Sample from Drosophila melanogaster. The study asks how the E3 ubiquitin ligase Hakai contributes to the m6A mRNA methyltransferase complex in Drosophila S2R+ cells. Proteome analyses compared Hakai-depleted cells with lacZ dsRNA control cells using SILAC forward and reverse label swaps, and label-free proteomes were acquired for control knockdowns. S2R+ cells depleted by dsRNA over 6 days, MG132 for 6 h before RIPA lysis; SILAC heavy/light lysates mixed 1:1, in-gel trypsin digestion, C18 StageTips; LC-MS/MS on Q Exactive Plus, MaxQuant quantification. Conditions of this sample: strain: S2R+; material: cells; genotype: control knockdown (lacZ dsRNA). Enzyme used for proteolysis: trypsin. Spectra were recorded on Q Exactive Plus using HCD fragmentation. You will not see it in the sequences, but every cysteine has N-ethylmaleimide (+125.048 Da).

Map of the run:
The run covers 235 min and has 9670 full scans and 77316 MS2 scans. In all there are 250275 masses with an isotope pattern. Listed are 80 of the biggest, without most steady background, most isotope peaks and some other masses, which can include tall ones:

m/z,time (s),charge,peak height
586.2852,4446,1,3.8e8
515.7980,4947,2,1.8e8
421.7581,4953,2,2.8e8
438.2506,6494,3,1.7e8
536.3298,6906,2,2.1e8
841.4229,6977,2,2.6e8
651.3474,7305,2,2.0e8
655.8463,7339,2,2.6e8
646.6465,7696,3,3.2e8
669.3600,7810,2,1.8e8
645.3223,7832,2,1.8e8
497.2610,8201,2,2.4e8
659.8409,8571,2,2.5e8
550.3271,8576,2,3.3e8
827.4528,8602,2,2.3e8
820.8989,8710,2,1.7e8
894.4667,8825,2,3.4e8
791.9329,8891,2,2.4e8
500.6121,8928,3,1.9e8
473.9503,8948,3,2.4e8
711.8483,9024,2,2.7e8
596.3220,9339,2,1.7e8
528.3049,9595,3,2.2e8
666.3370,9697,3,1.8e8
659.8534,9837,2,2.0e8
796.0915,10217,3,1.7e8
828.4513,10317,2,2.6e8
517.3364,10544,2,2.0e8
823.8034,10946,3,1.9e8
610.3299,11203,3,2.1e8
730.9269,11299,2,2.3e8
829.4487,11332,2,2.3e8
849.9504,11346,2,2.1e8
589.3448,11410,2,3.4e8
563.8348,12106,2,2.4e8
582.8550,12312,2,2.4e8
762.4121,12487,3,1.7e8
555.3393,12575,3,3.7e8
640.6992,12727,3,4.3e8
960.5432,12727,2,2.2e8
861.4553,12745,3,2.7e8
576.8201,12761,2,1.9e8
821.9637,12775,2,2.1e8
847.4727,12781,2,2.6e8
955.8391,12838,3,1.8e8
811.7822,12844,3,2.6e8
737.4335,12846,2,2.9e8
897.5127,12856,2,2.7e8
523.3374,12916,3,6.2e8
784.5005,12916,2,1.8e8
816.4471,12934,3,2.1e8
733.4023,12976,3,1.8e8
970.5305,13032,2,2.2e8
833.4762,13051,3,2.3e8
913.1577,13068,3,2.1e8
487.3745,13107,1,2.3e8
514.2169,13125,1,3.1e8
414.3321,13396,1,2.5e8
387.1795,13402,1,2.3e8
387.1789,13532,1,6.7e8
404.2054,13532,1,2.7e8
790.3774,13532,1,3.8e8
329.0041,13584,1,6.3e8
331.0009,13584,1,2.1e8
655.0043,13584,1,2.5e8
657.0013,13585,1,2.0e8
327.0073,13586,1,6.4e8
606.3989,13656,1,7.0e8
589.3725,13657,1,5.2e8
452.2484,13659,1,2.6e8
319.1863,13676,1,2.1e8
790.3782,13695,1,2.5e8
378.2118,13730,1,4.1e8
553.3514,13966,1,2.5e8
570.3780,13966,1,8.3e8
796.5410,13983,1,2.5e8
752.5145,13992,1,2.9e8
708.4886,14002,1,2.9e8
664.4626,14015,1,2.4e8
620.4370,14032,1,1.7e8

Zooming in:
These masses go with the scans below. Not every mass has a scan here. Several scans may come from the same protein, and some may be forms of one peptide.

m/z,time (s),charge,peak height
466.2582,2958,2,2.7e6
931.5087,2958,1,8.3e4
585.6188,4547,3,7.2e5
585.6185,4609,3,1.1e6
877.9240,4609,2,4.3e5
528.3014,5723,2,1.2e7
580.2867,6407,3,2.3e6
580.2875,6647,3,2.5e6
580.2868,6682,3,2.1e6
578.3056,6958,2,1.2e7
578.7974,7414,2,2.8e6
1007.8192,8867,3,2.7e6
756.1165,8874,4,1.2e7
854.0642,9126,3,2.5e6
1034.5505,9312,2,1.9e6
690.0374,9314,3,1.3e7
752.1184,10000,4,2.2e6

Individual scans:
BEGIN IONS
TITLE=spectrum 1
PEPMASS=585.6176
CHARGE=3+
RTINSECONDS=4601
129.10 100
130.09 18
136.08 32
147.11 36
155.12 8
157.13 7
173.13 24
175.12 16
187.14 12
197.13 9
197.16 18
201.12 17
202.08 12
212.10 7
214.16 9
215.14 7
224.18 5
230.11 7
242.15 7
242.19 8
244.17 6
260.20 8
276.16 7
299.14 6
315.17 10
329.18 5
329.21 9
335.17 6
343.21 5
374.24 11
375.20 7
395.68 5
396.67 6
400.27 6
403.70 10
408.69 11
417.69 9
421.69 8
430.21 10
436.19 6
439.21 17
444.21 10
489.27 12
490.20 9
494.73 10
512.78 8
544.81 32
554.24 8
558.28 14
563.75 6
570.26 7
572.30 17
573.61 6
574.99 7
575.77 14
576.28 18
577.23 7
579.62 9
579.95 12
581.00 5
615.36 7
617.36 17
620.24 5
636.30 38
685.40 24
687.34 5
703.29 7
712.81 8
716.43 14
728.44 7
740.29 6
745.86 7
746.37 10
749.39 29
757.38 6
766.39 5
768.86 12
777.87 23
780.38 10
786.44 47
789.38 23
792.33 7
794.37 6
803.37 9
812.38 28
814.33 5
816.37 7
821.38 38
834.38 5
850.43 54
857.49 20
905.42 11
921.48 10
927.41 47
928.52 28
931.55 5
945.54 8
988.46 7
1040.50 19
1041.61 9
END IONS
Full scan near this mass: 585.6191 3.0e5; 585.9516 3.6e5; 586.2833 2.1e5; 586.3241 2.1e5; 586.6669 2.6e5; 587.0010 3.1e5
Peak labels:
147.11	y1
260.20	y2
374.24	y3
489.27	y4
636.30	y5
749.39	y6
375.20	y6^2
850.43	y7
921.48	y8
777.87	y13^2
821.38	y14^2
201.12	b2
315.17	b3
834.38	b7
417.69	b7^2
905.42	b8
129.10	y1-H2O
130.09	y1-NH3
242.19	y2-H2O
572.30	y5-CH4SO
786.44	y7-CH4SO
745.86	y13-CH4SO^2
768.86	y13-H2O^2
789.38	y14-CH4SO^2
812.38	y14-H2O^2
816.37	b7-H2O
408.69	b7-H2O^2
444.21	b8-H2O^2
988.46	b9-H2O
494.73	b9-H2O^2
173.13	a2
579.62	precursor-H2O^3
490.20	int LM(ox)DN
579.95	precursor-H2O^3+i
746.37	y13-CH4SO^2+i
Candidate: LSNRDM(ox)TATLM(ox)DNLK (99%)

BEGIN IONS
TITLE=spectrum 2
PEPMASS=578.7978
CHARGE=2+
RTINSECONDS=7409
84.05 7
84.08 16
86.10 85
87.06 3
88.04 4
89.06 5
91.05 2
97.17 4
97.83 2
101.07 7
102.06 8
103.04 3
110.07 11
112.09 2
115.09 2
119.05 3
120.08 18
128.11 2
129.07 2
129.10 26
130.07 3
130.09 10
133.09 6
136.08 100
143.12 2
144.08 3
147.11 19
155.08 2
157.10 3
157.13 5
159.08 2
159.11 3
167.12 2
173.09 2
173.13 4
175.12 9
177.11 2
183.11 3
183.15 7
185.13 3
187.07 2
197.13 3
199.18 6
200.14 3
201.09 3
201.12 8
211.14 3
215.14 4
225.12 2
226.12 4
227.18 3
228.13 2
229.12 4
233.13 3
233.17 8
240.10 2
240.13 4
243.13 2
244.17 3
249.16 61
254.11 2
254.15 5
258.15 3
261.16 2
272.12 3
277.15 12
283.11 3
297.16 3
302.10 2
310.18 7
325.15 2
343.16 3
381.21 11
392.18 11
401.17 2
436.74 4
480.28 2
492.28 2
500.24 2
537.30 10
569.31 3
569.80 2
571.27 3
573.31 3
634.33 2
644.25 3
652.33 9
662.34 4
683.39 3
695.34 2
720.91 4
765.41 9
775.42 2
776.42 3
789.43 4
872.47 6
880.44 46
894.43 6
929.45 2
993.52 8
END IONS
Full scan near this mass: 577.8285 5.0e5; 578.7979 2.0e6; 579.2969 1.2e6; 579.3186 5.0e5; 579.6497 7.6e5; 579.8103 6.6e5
Peak labels:
147.11	y1
310.18	y2
381.21	y3
480.28	y4
537.30	y5
652.33	y6
765.41	y7
880.44	y8
993.52	y9
277.15	b2
392.18	b3
129.10	y1-H2O
130.09	y1-NH3
249.16	a2
157.10	int GV
201.12	int LD-CO
228.13	int GVA
229.12	int LD
272.12	int N(deam)GV
343.16	int N(deam)GVA
401.17	int DIN(deam)G
84.08	immonium K-NH3
86.10	immonium L/I
88.04	immonium D
136.08	immonium Y
Candidate: YLDIN(deam)GVAYK (99%)

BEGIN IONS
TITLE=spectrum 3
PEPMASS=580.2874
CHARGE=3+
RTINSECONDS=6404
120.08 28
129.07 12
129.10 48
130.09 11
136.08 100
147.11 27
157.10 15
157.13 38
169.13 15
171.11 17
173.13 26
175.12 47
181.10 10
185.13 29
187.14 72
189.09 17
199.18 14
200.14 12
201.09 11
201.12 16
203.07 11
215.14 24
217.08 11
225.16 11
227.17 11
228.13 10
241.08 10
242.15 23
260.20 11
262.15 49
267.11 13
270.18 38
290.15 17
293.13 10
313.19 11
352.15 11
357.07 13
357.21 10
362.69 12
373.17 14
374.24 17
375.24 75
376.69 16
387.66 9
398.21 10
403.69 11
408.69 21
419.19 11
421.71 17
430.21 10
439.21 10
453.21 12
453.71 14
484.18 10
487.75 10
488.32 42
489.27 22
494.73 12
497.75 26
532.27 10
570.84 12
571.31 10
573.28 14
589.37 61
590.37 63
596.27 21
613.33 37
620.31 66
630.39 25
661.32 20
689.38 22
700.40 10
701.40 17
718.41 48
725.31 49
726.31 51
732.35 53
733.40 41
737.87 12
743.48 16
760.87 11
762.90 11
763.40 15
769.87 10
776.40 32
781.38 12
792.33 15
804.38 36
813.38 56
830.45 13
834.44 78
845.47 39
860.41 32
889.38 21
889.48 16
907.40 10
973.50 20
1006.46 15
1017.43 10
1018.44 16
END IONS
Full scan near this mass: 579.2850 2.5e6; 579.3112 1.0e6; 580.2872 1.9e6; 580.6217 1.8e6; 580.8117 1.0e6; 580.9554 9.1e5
Against scan 1, the neutral mass is about 15.99 Da lighter. Shared peaks include that scan's b2, y1, y2, y3 and y4. Moved by the same mass, divided by the ion's charge: scan 1's y5 to 620.31, y7 to 834.44, y13^2 to 769.87, y14^2 to 813.38.
Peak labels:
147.11	y1
260.20	y2
374.24	y3
489.27	y4
620.31	y5
834.44	y7
769.87	y13^2
813.38	y14^2
201.12	b2
453.21	b8^2
1006.46	b9
129.10	y1-H2O
130.09	y1-NH3
357.21	y3-NH3
737.87	y13-CH4SO^2
760.87	y13-H2O^2
781.38	y14-CH4SO^2
804.38	y14-H2O^2
408.69	b7-H2O^2
494.73	b9-H2O^2
173.13	a2
Candidate: LSNRDM(ox)TATLMDNLK (99%)

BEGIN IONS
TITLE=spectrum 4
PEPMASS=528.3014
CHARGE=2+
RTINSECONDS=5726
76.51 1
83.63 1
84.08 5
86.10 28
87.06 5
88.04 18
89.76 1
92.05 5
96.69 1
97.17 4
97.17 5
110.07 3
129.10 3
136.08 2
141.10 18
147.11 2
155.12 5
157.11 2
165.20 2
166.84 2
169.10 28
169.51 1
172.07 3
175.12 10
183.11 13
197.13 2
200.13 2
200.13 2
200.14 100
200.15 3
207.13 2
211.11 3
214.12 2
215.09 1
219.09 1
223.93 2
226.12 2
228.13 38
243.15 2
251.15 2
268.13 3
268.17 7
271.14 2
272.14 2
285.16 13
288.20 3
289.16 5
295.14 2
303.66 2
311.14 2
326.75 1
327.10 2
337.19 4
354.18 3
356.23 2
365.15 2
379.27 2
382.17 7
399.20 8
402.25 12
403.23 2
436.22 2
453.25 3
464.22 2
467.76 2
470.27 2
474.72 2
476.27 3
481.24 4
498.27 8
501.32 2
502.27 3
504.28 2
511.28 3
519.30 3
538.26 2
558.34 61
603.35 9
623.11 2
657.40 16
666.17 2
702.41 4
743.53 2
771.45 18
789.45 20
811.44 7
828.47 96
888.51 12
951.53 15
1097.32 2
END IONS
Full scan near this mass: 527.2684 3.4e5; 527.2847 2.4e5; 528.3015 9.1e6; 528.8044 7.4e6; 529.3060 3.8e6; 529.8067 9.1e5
Peak labels:
175.12	y1
289.16	y2
402.25	y3
501.32	y4
558.34	y5
657.40	y6
771.45	y7
828.47	y8
228.13	b2
285.16	b3
399.20	b4
498.27	b5
157.11	y1-H2O
272.14	y2-NH3
811.44	y8-NH3
211.11	b2-NH3
268.13	b3-NH3
382.17	b4-NH3
481.24	b5-NH3
538.26	b6-NH3
87.06	a1
200.14	a2
470.27	a5
519.30	precursor-H2O^2
172.07	int GN
214.12	int NV
271.14	int GNV
86.10	immonium L/I
Candidate: NLGNVGVLNR (99%)

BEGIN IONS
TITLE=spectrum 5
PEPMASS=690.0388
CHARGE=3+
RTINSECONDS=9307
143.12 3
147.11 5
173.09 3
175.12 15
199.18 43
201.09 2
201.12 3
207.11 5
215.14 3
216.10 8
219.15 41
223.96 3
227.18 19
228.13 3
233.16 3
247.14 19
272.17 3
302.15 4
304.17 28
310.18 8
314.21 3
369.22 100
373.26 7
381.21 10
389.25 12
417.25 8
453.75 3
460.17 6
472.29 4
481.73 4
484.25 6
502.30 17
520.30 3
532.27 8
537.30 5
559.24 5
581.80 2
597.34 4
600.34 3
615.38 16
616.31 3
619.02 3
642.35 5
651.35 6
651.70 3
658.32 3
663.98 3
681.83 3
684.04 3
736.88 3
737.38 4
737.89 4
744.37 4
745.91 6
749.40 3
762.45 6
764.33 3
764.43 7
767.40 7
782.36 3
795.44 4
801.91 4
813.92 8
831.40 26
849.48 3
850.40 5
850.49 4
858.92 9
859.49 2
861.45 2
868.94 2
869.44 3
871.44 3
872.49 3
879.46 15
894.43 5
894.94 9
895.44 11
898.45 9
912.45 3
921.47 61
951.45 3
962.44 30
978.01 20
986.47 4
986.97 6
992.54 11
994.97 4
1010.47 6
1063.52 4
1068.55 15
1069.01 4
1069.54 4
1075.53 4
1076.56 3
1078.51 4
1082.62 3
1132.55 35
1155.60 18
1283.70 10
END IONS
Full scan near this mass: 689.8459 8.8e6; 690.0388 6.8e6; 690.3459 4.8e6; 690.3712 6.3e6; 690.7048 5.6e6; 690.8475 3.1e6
Against scan 2, this peptide measures about 911.51 Da heavier. Recurring here: that scan's y1, y2, y3 and y5.
Peak labels:
147.11	y1
310.18	y2
381.21	y3
537.30	y5
651.35	y6
764.43	y7
879.46	y8
992.54	y9
1155.60	y10
1283.70	y11
642.35	y11^2
749.40	y13^2
813.92	y14^2
921.47	y16^2
978.01	y17^2
227.18	b2
314.21	b3
1076.56	b9
861.45	y8-H2O
868.94	y15-H2O^2
869.44	y15-NH3^2
912.45	y16-H2O^2
199.18	a2
684.04	precursor-H2O^3
228.13	int GVA
460.17	int SQED
Candidate: ILSQEDVKYLDINGVAYK (99%)
Probable co-eluting peptide: FVGLMSM(ox)IDPPR [z=2] - y1 175.12, b2 247.14, y2 272.17, b3 304.17, y3 369.22, b4 417.25, y4 484.25, y5 597.34, y6 744.37, b7 782.36, y7 831.40, b8 895.44, y8 962.44, b9 1010.47, y9 1075.53, y10 1132.55

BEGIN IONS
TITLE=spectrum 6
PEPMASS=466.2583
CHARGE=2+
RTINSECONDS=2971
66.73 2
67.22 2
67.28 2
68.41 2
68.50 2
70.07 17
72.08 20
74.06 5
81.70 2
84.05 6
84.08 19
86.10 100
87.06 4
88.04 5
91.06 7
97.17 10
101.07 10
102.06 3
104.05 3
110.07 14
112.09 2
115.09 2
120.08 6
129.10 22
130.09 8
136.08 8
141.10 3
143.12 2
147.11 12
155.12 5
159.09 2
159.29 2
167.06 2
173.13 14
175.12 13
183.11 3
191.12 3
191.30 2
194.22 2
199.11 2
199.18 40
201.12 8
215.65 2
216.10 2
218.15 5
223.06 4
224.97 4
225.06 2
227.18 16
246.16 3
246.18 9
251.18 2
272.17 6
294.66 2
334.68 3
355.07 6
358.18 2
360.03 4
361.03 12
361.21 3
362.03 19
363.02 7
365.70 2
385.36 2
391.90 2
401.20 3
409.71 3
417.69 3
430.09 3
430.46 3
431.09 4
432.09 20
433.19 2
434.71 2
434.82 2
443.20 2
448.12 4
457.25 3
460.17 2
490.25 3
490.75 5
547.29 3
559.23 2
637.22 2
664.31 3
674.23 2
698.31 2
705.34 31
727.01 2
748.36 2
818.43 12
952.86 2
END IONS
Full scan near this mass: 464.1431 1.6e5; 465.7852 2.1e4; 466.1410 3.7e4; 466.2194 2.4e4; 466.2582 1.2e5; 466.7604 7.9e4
Against scan 5, this peptide measures about 1136.59 Da lighter. Recurring here: scan 5's b2 and y1. Shifted by that mass, divided by the ion's charge: that scan's y17^2 to 409.71 (y7^2 here).
Peak labels:
147.11	y1
246.18	y2
361.21	y3
490.25	y4
705.34	y6
818.43	y7
409.71	y7^2
227.18	b2
129.10	y1-H2O
130.09	y1-NH3
401.20	y7-NH3^2
199.18	a2
457.25	precursor-H2O^2
173.13	int LS-CO
183.11	int LS-H2O
201.12	int LS
216.10	int SQ
460.17	int SQED
72.08	immonium V
84.05	immonium E-H2O
84.08	immonium K-NH3
86.10	immonium L/I
88.04	immonium D
101.07	immonium Q
102.06	immonium E
Candidate: ILSQEDVK (99%)

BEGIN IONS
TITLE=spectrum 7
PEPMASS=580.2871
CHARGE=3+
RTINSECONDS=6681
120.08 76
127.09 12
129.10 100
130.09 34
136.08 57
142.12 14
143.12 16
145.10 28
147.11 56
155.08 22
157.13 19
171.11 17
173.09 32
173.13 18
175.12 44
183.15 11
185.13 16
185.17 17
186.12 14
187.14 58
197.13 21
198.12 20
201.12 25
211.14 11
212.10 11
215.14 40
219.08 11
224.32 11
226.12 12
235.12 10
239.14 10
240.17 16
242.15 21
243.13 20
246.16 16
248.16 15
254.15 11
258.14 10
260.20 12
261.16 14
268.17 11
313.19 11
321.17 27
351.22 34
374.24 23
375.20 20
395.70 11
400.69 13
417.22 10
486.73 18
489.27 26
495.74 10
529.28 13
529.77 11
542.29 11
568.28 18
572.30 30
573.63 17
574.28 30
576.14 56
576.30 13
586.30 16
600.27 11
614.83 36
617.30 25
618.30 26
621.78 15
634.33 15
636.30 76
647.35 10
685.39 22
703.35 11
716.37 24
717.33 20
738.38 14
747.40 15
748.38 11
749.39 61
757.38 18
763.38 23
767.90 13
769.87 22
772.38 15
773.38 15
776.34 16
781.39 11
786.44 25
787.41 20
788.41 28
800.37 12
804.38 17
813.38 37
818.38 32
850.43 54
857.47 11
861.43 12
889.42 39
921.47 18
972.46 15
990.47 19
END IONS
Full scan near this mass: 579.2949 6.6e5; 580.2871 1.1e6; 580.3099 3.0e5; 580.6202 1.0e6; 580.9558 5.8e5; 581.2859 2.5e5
Same precursor as scan 3, but 5 min later. A modification may sit on another residue here, which would move the fragments between the two sites. Recurring here: scan 3's b2, y1, y2, y3, y4, y13^2 and y14^2.
Peak labels:
147.11	y1
260.20	y2
374.24	y3
489.27	y4
636.30	y5
749.39	y6
375.20	y6^2
850.43	y7
921.47	y8
769.87	y13^2
813.38	y14^2
201.12	b2
586.30	b5
717.33	b6
818.38	b7
889.42	b8
990.47	b9
495.74	b9^2
129.10	y1-H2O
130.09	y1-NH3
572.30	y5-CH4SO
685.39	y6-CH4SO
786.44	y7-CH4SO
857.47	y8-CH4SO
781.39	y14-CH4SO^2
804.38	y14-H2O^2
568.28	b5-H2O
800.37	b7-H2O
400.69	b7-H2O^2
972.46	b9-H2O
486.73	b9-H2O^2
173.13	a2
861.43	a8
574.28	precursor-H2O^3
Candidate: LSNRDMTATLM(ox)DNLK (99%)

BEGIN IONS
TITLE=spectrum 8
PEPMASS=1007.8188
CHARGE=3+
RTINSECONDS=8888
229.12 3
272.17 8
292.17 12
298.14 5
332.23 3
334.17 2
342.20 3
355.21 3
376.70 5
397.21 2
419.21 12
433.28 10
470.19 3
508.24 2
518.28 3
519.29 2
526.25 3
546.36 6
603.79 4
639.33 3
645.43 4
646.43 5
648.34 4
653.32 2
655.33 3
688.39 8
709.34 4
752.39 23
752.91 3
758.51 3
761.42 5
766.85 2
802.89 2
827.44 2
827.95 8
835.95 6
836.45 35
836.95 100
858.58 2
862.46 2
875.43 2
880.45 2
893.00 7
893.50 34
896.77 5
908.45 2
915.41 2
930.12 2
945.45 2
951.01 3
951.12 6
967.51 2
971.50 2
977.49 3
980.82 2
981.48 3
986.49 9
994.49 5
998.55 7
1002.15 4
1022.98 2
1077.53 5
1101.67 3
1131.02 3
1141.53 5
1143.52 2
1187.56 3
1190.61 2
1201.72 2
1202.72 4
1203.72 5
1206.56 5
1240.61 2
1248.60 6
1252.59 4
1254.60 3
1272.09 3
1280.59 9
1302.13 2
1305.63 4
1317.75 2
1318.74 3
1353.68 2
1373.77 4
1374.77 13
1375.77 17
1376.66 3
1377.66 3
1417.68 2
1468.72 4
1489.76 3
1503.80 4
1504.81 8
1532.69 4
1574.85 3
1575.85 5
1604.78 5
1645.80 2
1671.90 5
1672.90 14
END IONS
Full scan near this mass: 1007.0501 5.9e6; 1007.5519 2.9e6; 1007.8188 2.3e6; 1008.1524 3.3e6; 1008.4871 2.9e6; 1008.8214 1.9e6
Peak labels:
272.17	y2
419.21	y3
518.28	y4
655.33	y5
752.39	y6
376.70	y6^2
880.45	y7
994.49	y8
1141.53	y9
1254.60	y10
1417.68	y11
709.34	y11^2
1532.69	y12
766.85	y12^2
1645.80	y13
908.45	y15^2
1022.98	y17^2
1131.02	y19^2
1187.56	y20^2
1280.59	y22^2
896.77	y23^3
951.12	y24^3
334.17	b3
519.29	b5
648.34	b6
761.42	b7
862.46	b8
977.49	b9
1206.56	b11
603.79	b11^2
1305.63	b12
653.32	b12^2
1376.66	b13
1489.76	b14
1604.78	b15
802.89	b15^2
1252.59	b22^2
1302.13	b23^2
355.21	y3-CH4SO
688.39	y6-CH4SO
1077.53	y9-CH4SO
1190.61	y10-CH4SO
1353.68	y11-CH4SO
1248.60	y22-CH4SO^2
1272.09	y22-NH3^2
875.43	b16-H2O^2
986.49	precursor-CH4SO^3
1002.15	precursor-NH3^3
1377.66	b13+i
Candidate: AVYKGELTDNDVAIDYLM(ox)NQPHVM(ox)PR (99%)
Probable co-eluting peptide: IDLPAEGDTNEVIVITGKK [z=2] - b2 229.12, y3 332.23, b3 342.20, y4 433.28, y5 546.36, y6 645.43, y7 758.51, y11 1201.72, y13 1373.77

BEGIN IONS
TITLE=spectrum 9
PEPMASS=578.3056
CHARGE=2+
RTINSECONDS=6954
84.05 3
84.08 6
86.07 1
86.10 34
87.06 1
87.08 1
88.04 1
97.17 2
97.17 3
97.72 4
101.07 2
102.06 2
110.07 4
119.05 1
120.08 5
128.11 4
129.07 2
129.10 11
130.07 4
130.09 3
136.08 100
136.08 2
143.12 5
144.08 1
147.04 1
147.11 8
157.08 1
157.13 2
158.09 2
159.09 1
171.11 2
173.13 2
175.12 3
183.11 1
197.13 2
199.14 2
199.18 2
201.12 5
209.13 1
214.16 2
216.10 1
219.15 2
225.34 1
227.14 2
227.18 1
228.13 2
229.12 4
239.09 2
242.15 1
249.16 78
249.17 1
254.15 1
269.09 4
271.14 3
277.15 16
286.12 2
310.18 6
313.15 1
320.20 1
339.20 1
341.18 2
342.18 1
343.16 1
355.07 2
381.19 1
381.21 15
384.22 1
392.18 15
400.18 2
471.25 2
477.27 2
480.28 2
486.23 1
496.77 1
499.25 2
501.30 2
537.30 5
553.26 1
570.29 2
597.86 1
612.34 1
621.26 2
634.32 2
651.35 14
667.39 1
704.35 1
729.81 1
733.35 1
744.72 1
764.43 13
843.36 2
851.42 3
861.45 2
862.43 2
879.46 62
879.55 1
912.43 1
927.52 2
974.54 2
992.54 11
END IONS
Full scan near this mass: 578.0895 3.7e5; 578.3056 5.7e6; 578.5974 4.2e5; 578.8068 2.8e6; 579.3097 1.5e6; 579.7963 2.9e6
Against scan 2, the neutral mass is about 0.98 Da lighter. Recurring here: that scan's b2, b3, y1, y2, y3, y4 and y5. Moved by the same mass: that scan's y6 to 651.35, y7 to 764.43, y8 to 879.46, y9 to 992.54.
Peak labels:
147.11	y1
310.18	y2
381.21	y3
480.28	y4
537.30	y5
651.35	y6
764.43	y7
879.46	y8
992.54	y9
496.77	y9^2
277.15	b2
392.18	b3
129.10	y1-H2O
130.09	y1-NH3
634.32	y6-NH3
861.45	y8-H2O
862.43	y8-NH3
974.54	y9-H2O
249.16	a2
143.12	int VA-CO
171.11	int VA
201.12	int LD-CO
228.13	int IN
229.12	int LD
271.14	int NGV
342.18	int NGVA
343.16	int DIN
384.22	int INGV
400.18	int DING
84.08	immonium K-NH3
86.10	immonium L/I
87.06	immonium N
88.04	immonium D
136.08	immonium Y
Candidate: YLDINGVAYK (99%)

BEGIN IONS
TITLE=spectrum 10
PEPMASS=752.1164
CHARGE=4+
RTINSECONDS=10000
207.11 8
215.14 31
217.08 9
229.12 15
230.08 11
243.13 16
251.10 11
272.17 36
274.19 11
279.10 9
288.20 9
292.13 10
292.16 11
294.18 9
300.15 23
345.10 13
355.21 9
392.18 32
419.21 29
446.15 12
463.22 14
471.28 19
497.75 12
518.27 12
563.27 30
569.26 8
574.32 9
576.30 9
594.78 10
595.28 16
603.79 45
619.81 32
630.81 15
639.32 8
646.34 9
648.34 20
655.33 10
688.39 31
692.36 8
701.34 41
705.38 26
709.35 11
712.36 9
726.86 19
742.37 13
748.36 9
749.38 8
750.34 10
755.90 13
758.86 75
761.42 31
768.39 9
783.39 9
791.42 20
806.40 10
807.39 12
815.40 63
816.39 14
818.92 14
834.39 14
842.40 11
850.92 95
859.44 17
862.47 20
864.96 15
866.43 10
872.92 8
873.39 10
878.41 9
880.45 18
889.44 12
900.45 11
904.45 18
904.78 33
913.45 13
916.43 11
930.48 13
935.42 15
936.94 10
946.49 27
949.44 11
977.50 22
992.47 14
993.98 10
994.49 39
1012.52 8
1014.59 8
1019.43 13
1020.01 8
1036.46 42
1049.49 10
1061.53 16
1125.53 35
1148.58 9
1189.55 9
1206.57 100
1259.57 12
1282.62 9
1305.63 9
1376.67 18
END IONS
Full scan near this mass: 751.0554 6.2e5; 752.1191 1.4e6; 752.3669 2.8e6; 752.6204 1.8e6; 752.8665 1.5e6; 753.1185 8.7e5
Relative to scan 8, this peptide measures about 16.00 Da lighter. Shared peaks include scan 8's b12, b13, y2, y3, y4, y5, y7 and y8. Moved by the same mass, divided by the ion's charge: that scan's y9 to 1125.53, y11^2 to 701.34, y12^2 to 758.86, y15^2 to 900.45.
Peak labels:
272.17	y2
419.21	y3
518.27	y4
655.33	y5
880.45	y7
994.49	y8
497.75	y8^2
1125.53	y9
563.27	y9^2
619.81	y10^2
701.34	y11^2
758.86	y12^2
815.40	y13^2
850.92	y14^2
900.45	y15^2
648.34	b6
761.42	b7
862.47	b8
977.50	b9
1206.57	b11
603.79	b11^2
1305.63	b12
1376.67	b13
355.21	y3-CH4SO
688.39	y6-CH4SO
1061.53	y9-CH4SO
726.86	y12-CH4SO^2
750.34	y12-NH3^2
806.40	y13-H2O^2
818.92	y14-CH4SO^2
842.40	y14-NH3^2
949.44	y16-NH3^2
1189.55	b11-NH3
594.78	b11-H2O^2
215.14	int LT
217.08	int TD
229.12	int ID
230.08	int DN
243.13	int EL
251.10	int DY-CO
279.10	int DY
292.16	int YK
300.15	int GEL
345.10	int DND
392.18	int IDY
446.15	int TDND
463.22	int AIDY
Candidate: AVYKGELTDNDVAIDYLMNQPHVM(ox)PR (98%)

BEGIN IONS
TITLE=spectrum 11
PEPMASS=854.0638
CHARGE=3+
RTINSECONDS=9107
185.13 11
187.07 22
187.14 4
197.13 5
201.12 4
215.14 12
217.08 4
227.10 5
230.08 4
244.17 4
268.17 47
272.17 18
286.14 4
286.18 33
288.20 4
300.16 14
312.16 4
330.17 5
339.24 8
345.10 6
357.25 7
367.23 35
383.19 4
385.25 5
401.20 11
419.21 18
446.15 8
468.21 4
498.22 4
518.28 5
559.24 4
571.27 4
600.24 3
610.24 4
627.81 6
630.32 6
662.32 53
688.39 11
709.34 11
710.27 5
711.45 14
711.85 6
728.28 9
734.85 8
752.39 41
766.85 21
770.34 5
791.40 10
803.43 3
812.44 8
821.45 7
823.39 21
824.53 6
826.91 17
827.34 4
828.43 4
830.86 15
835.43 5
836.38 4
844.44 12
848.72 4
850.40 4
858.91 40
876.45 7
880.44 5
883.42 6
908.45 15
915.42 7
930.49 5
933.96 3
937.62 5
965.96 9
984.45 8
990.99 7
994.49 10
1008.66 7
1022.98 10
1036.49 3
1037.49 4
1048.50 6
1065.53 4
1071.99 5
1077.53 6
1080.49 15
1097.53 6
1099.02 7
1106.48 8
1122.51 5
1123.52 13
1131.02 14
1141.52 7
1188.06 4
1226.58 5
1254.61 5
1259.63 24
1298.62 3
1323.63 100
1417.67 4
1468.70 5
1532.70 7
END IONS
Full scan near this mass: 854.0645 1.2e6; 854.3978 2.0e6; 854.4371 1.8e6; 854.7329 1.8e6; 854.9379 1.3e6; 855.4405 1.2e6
Against scan 10, the neutral mass is about 445.27 Da lighter. Recurring here: scan 10's y2, y3, y4, y7 and y8.
Peak labels:
272.17	y2
419.21	y3
518.28	y4
752.39	y6
880.44	y7
994.49	y8
1141.52	y9
571.27	y9^2
1254.61	y10
627.81	y10^2
1417.67	y11
709.34	y11^2
1532.70	y12
766.85	y12^2
823.39	y13^2
858.91	y14^2
908.45	y15^2
965.96	y16^2
1022.98	y17^2
1080.49	y18^2
1131.02	y19^2
187.07	b2
300.16	b3
401.20	b4
688.39	y6-CH4SO
930.49	y8-CH4SO
1077.53	y9-CH4SO
1468.70	y12-CH4SO
734.85	y12-CH4SO^2
791.40	y13-CH4SO^2
826.91	y14-CH4SO^2
850.40	y14-NH3^2
876.45	y15-CH4SO^2
933.96	y16-CH4SO^2
990.99	y17-CH4SO^2
1048.50	y18-CH4SO^2
1071.99	y18-NH3^2
1099.02	y19-CH4SO^2
1122.51	y19-NH3^2
383.19	b4-H2O
498.22	b5-H2O
728.28	b7-NH3
827.34	b8-NH3
286.14	int DVA
312.16	int LTD-H2O
330.17	int LTD
345.10	int DND
446.15	int TDND
Candidate: GELTDNDVAIDYLM(ox)NQPHVM(ox)PR (99%)
Probable co-eluting peptide: ALTVPELTQQM(ox)FDAK [z=2] - b2 185.13, b3 286.18, b4 385.25, y8 984.45, y9 1097.53, y10 1226.58, y11 1323.63

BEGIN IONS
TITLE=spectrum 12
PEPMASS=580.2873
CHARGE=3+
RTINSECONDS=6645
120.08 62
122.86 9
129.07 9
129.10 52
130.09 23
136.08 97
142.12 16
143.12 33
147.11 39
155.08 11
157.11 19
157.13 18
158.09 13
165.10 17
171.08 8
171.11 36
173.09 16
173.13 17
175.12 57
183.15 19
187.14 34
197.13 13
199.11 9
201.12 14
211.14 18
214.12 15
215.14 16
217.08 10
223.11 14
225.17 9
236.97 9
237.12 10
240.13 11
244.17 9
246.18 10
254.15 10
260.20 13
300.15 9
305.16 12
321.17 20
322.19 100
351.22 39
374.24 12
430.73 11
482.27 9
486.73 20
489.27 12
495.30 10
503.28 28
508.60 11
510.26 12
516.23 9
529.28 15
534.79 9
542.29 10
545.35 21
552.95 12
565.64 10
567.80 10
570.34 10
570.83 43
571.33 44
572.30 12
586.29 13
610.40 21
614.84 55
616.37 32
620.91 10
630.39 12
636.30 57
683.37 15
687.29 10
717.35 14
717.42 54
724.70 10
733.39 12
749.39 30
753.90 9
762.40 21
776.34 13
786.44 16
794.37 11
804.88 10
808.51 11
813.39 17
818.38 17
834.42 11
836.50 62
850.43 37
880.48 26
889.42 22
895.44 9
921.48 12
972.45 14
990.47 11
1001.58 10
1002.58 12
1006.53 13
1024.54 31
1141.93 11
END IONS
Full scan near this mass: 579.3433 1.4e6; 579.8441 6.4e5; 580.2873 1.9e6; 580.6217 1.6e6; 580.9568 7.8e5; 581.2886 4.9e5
The same precursor as scan 3, but 4 min later. A modification may sit on another residue here, which would move the fragments between the two sites. Recurring here: scan 3's b2, y1, y2, y3, y4 and y14^2.
Peak labels:
147.11	y1
260.20	y2
374.24	y3
489.27	y4
636.30	y5
749.39	y6
850.43	y7
921.48	y8
813.39	y14^2
201.12	b2
586.29	b5
818.38	b7
889.42	b8
990.47	b9
129.10	y1-H2O
130.09	y1-NH3
572.30	y5-CH4SO
786.44	y7-CH4SO
972.45	b9-H2O
486.73	b9-H2O^2
173.13	a2
Candidate: LSNRDMTATLM(ox)DNLK (99%)

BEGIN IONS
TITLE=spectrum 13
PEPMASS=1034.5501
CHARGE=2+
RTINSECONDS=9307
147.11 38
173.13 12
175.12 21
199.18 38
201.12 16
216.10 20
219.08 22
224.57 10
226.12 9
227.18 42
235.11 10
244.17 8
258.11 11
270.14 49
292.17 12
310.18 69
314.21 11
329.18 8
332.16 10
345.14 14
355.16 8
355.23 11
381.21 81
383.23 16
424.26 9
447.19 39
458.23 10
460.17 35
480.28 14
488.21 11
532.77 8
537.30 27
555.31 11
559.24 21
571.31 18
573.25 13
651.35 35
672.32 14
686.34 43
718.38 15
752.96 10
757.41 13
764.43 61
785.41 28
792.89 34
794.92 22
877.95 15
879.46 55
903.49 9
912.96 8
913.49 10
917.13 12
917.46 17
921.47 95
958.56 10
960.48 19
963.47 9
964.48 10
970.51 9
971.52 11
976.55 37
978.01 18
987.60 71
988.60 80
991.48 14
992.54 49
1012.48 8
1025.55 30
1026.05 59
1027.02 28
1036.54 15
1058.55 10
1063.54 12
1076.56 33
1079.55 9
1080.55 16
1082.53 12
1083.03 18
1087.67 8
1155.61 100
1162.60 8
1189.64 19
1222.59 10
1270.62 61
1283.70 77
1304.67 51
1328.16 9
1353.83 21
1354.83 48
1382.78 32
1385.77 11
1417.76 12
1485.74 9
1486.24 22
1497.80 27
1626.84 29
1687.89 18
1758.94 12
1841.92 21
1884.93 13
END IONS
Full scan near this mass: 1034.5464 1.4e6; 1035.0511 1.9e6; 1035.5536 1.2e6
Same neutral mass as scan 5, in a different charge state and at about the same time. Shared peaks include that scan's y6, y7, y8, y9, y10, y11, y16^2 and y17^2.
Peak labels:
147.11	y1
310.18	y2
381.21	y3
480.28	y4
537.30	y5
651.35	y6
764.43	y7
879.46	y8
992.54	y9
1155.61	y10
1283.70	y11
1382.78	y12
1497.80	y13
1626.84	y14
877.95	y15^2
1841.92	y16
921.47	y16^2
978.01	y17^2
227.18	b2
314.21	b3
571.31	b5
686.34	b6
785.41	b7
1076.56	b9
1189.64	b10
1304.67	b11
1417.76	b12
794.92	b14^2
1687.89	b15
1758.94	b16
292.17	y2-H2O
912.96	y16-NH3^2
424.26	b4-H2O
1058.55	b9-H2O
199.18	a2
757.41	a7
1025.55	precursor-H2O^2
1026.05	precursor-NH3^2
173.13	int LS-CO
201.12	int LS
216.10	int SQ
235.11	int AY
258.11	int QE
329.18	int LSQ
345.14	int SQE
458.23	int LSQE
460.17	int SQED
Candidate: ILSQEDVKYLDINGVAYK (99%)

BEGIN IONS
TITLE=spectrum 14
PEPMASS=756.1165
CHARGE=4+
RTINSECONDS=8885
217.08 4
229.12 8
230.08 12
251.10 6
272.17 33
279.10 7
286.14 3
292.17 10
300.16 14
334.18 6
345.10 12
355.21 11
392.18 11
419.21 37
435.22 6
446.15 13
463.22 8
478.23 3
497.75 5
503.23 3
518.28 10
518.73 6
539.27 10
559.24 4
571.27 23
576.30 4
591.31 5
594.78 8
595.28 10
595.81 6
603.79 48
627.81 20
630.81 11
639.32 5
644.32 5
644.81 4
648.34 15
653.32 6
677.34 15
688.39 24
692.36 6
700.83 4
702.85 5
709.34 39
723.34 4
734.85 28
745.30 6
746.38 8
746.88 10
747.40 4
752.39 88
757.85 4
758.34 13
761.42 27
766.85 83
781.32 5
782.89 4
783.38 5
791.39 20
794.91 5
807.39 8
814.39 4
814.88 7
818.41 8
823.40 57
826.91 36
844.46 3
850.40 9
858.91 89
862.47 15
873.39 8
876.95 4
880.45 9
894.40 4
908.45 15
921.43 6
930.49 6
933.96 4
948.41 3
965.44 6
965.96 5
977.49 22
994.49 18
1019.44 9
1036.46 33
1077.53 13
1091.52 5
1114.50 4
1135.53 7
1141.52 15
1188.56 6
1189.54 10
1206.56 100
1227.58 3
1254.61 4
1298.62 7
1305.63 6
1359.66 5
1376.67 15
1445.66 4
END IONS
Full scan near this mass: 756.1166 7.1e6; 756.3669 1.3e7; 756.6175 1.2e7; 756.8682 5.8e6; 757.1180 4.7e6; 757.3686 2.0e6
The same neutral mass as scan 8, at another charge and at about the same time. Shared peaks include that scan's y6, y7, y8, y9, y10, y11^2, y12^2 and y15^2.
Peak labels:
272.17	y2
419.21	y3
518.28	y4
752.39	y6
880.45	y7
994.49	y8
497.75	y8^2
1141.52	y9
571.27	y9^2
1254.61	y10
627.81	y10^2
709.34	y11^2
766.85	y12^2
823.40	y13^2
858.91	y14^2
908.45	y15^2
965.96	y16^2
334.18	b3
648.34	b6
761.42	b7
862.47	b8
977.49	b9
1206.56	b11
603.79	b11^2
1305.63	b12
653.32	b12^2
1376.67	b13
1135.53	b20^2
355.21	y3-CH4SO
688.39	y6-CH4SO
930.49	y8-CH4SO
1077.53	y9-CH4SO
539.27	y9-CH4SO^2
595.81	y10-CH4SO^2
677.34	y11-CH4SO^2
700.83	y11-NH3^2
734.85	y12-CH4SO^2
757.85	y12-H2O^2
758.34	y12-NH3^2
791.39	y13-CH4SO^2
814.39	y13-H2O^2
814.88	y13-NH3^2
826.91	y14-CH4SO^2
850.40	y14-NH3^2
933.96	y16-CH4SO^2
844.46	b8-H2O
1188.56	b11-H2O
1189.54	b11-NH3
594.78	b11-H2O^2
595.28	b11-NH3^2
644.81	b12-NH3^2
217.08	int TD
229.12	int ID
230.08	int DN
251.10	int DY-CO
279.10	int DY
286.14	int DVA
292.17	int YK
300.16	int GEL
345.10	int DND
392.18	int IDY
446.15	int TDND
463.22	int AIDY
478.23	int YKGE
503.23	int LM(ox)NQ
Candidate: AVYKGELTDNDVAIDYLM(ox)NQPHVM(ox)PR (99%)

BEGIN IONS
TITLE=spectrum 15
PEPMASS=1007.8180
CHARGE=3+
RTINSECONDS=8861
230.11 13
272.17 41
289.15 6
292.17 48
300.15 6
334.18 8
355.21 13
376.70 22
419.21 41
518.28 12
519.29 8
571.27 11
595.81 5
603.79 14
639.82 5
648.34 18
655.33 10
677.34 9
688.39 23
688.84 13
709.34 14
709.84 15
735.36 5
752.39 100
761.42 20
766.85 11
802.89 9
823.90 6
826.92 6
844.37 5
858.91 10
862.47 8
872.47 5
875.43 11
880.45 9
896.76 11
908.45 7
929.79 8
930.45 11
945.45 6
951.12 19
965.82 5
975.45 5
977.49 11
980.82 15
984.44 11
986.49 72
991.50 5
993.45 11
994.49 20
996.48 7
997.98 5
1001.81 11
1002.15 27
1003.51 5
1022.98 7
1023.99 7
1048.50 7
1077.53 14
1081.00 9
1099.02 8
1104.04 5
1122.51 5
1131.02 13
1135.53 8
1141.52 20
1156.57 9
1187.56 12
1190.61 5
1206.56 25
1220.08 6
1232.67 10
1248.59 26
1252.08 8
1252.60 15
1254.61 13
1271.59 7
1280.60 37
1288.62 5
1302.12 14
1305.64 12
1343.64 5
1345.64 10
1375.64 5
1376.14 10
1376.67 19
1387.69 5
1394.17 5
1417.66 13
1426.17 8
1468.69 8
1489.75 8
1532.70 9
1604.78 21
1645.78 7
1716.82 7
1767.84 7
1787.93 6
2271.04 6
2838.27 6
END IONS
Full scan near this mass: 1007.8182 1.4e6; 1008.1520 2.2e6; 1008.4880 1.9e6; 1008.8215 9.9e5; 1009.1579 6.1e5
The same precursor as scan 8 and at about the same time. The peaks in common include that scan's y13, y15^2, y17^2, y19^2, y20^2, y22^2, y23^3 and y24^3.
Peak labels:
272.17	y2
419.21	y3
518.28	y4
655.33	y5
752.39	y6
376.70	y6^2
880.45	y7
994.49	y8
1141.52	y9
571.27	y9^2
1254.61	y10
1417.66	y11
709.34	y11^2
1532.70	y12
766.85	y12^2
1645.78	y13
1716.82	y14
858.91	y14^2
908.45	y15^2
1022.98	y17^2
1131.02	y19^2
1187.56	y20^2
1252.08	y21^2
1280.60	y22^2
896.76	y23^3
1426.17	y24^2
951.12	y24^3
334.18	b3
519.29	b5
648.34	b6
761.42	b7
862.47	b8
977.49	b9
1206.56	b11
603.79	b11^2
1305.64	b12
1376.67	b13
688.84	b13^2
1489.75	b14
1604.78	b15
802.89	b15^2
1767.84	b16
1135.53	b20^2
1252.60	b22^2
1302.12	b23^2
1375.64	b24^2
355.21	y3-CH4SO
688.39	y6-CH4SO
735.36	y6-NH3
1077.53	y9-CH4SO
1190.61	y10-CH4SO
677.34	y11-CH4SO^2
1468.69	y12-CH4SO
826.92	y14-CH4SO^2
1099.02	y19-CH4SO^2
1122.51	y19-NH3^2
1220.08	y21-CH4SO^2
1248.59	y22-CH4SO^2
1271.59	y22-H2O^2
1394.17	y24-CH4SO^2
875.43	b16-H2O^2
986.49	precursor-CH4SO^3
1001.81	precursor-H2O^3
1002.15	precursor-NH3^3
292.17	int YK
300.15	int GEL
709.84	y11^2+i
1376.14	b24^2+i
Candidate: AVYKGELTDNDVAIDYLM(ox)NQPHVM(ox)PR (99%)

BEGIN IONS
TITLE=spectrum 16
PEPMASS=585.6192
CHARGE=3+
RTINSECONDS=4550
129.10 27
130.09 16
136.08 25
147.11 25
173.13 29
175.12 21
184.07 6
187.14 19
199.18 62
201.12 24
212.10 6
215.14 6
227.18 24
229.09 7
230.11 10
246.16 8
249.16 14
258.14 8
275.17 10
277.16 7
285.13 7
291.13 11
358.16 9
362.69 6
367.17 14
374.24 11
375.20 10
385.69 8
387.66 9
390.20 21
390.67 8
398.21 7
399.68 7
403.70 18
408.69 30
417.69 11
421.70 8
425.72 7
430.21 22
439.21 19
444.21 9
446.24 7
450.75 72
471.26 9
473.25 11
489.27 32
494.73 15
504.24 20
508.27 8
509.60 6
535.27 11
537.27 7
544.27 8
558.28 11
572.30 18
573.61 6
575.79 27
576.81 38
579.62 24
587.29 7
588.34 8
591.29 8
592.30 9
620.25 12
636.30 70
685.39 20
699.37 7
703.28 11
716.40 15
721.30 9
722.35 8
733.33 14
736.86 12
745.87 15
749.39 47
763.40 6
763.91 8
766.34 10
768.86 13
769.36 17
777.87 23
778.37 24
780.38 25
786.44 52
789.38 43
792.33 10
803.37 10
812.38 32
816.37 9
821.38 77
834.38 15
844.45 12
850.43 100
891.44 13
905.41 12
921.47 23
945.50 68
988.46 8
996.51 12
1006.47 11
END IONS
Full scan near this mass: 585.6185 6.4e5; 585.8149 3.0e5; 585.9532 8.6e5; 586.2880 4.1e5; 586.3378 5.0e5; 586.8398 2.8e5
Same precursor as scan 1. The peaks in common include scan 1's y4, y5, y6, y6^2, y7, y8, y13^2 and y14^2.
Peak labels:
147.11	y1
374.24	y3
489.27	y4
636.30	y5
749.39	y6
375.20	y6^2
850.43	y7
425.72	y7^2
921.47	y8
777.87	y13^2
821.38	y14^2
201.12	b2
733.33	b6
367.17	b6^2
834.38	b7
417.69	b7^2
905.41	b8
1006.47	b9
129.10	y1-H2O
130.09	y1-NH3
572.30	y5-CH4SO
685.39	y6-CH4SO
786.44	y7-CH4SO
745.87	y13-CH4SO^2
768.86	y13-H2O^2
769.36	y13-NH3^2
789.38	y14-CH4SO^2
812.38	y14-H2O^2
358.16	b6-H2O^2
816.37	b7-H2O
408.69	b7-H2O^2
444.21	b8-H2O^2
988.46	b9-H2O
494.73	b9-H2O^2
173.13	a2
579.62	precursor-H2O^3
187.14	int TL-CO
215.14	int TL
778.37	y13^2+i
Candidate: LSNRDM(ox)TATLM(ox)DNLK (99%)

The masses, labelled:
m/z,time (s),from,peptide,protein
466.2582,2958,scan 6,ILSQEDVK,Uggt
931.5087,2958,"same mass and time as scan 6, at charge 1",ILSQEDVK,Uggt
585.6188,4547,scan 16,LSNRDM(ox)TATLM(ox)DNLK,Uggt
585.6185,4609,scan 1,LSNRDM(ox)TATLM(ox)DNLK,Uggt
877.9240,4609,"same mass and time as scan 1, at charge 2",LSNRDM(ox)TATLM(ox)DNLK,Uggt
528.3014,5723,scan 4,NLGNVGVLNR,Uggt
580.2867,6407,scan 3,LSNRDM(ox)TATLMDNLK,Uggt
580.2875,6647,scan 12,LSNRDMTATLM(ox)DNLK,Uggt
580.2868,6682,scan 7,LSNRDMTATLM(ox)DNLK,Uggt
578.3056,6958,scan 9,YLDINGVAYK,Uggt
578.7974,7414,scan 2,YLDIN(deam)GVAYK,Uggt
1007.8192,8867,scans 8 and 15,AVYKGELTDNDVAIDYLM(ox)NQPHVM(ox)PR,Uggt
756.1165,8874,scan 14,AVYKGELTDNDVAIDYLM(ox)NQPHVM(ox)PR,Uggt
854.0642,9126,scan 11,GELTDNDVAIDYLM(ox)NQPHVM(ox)PR,Uggt
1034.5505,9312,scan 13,ILSQEDVKYLDINGVAYK,Uggt
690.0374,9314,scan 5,ILSQEDVKYLDINGVAYK,Uggt
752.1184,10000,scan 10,AVYKGELTDNDVAIDYLMNQPHVM(ox)PR,Uggt

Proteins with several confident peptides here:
- Scans 1, 2, 3, 4, 5, 6, 7, 8, 9, 10, 11, 12, 13, 14, 15 and 16: 7 peptides of UDP-glucose:glycoprotein glucosyltransferase (Uggt, Q09332). These scans cover residues 662-687 and 692-734 of its 1548 residues.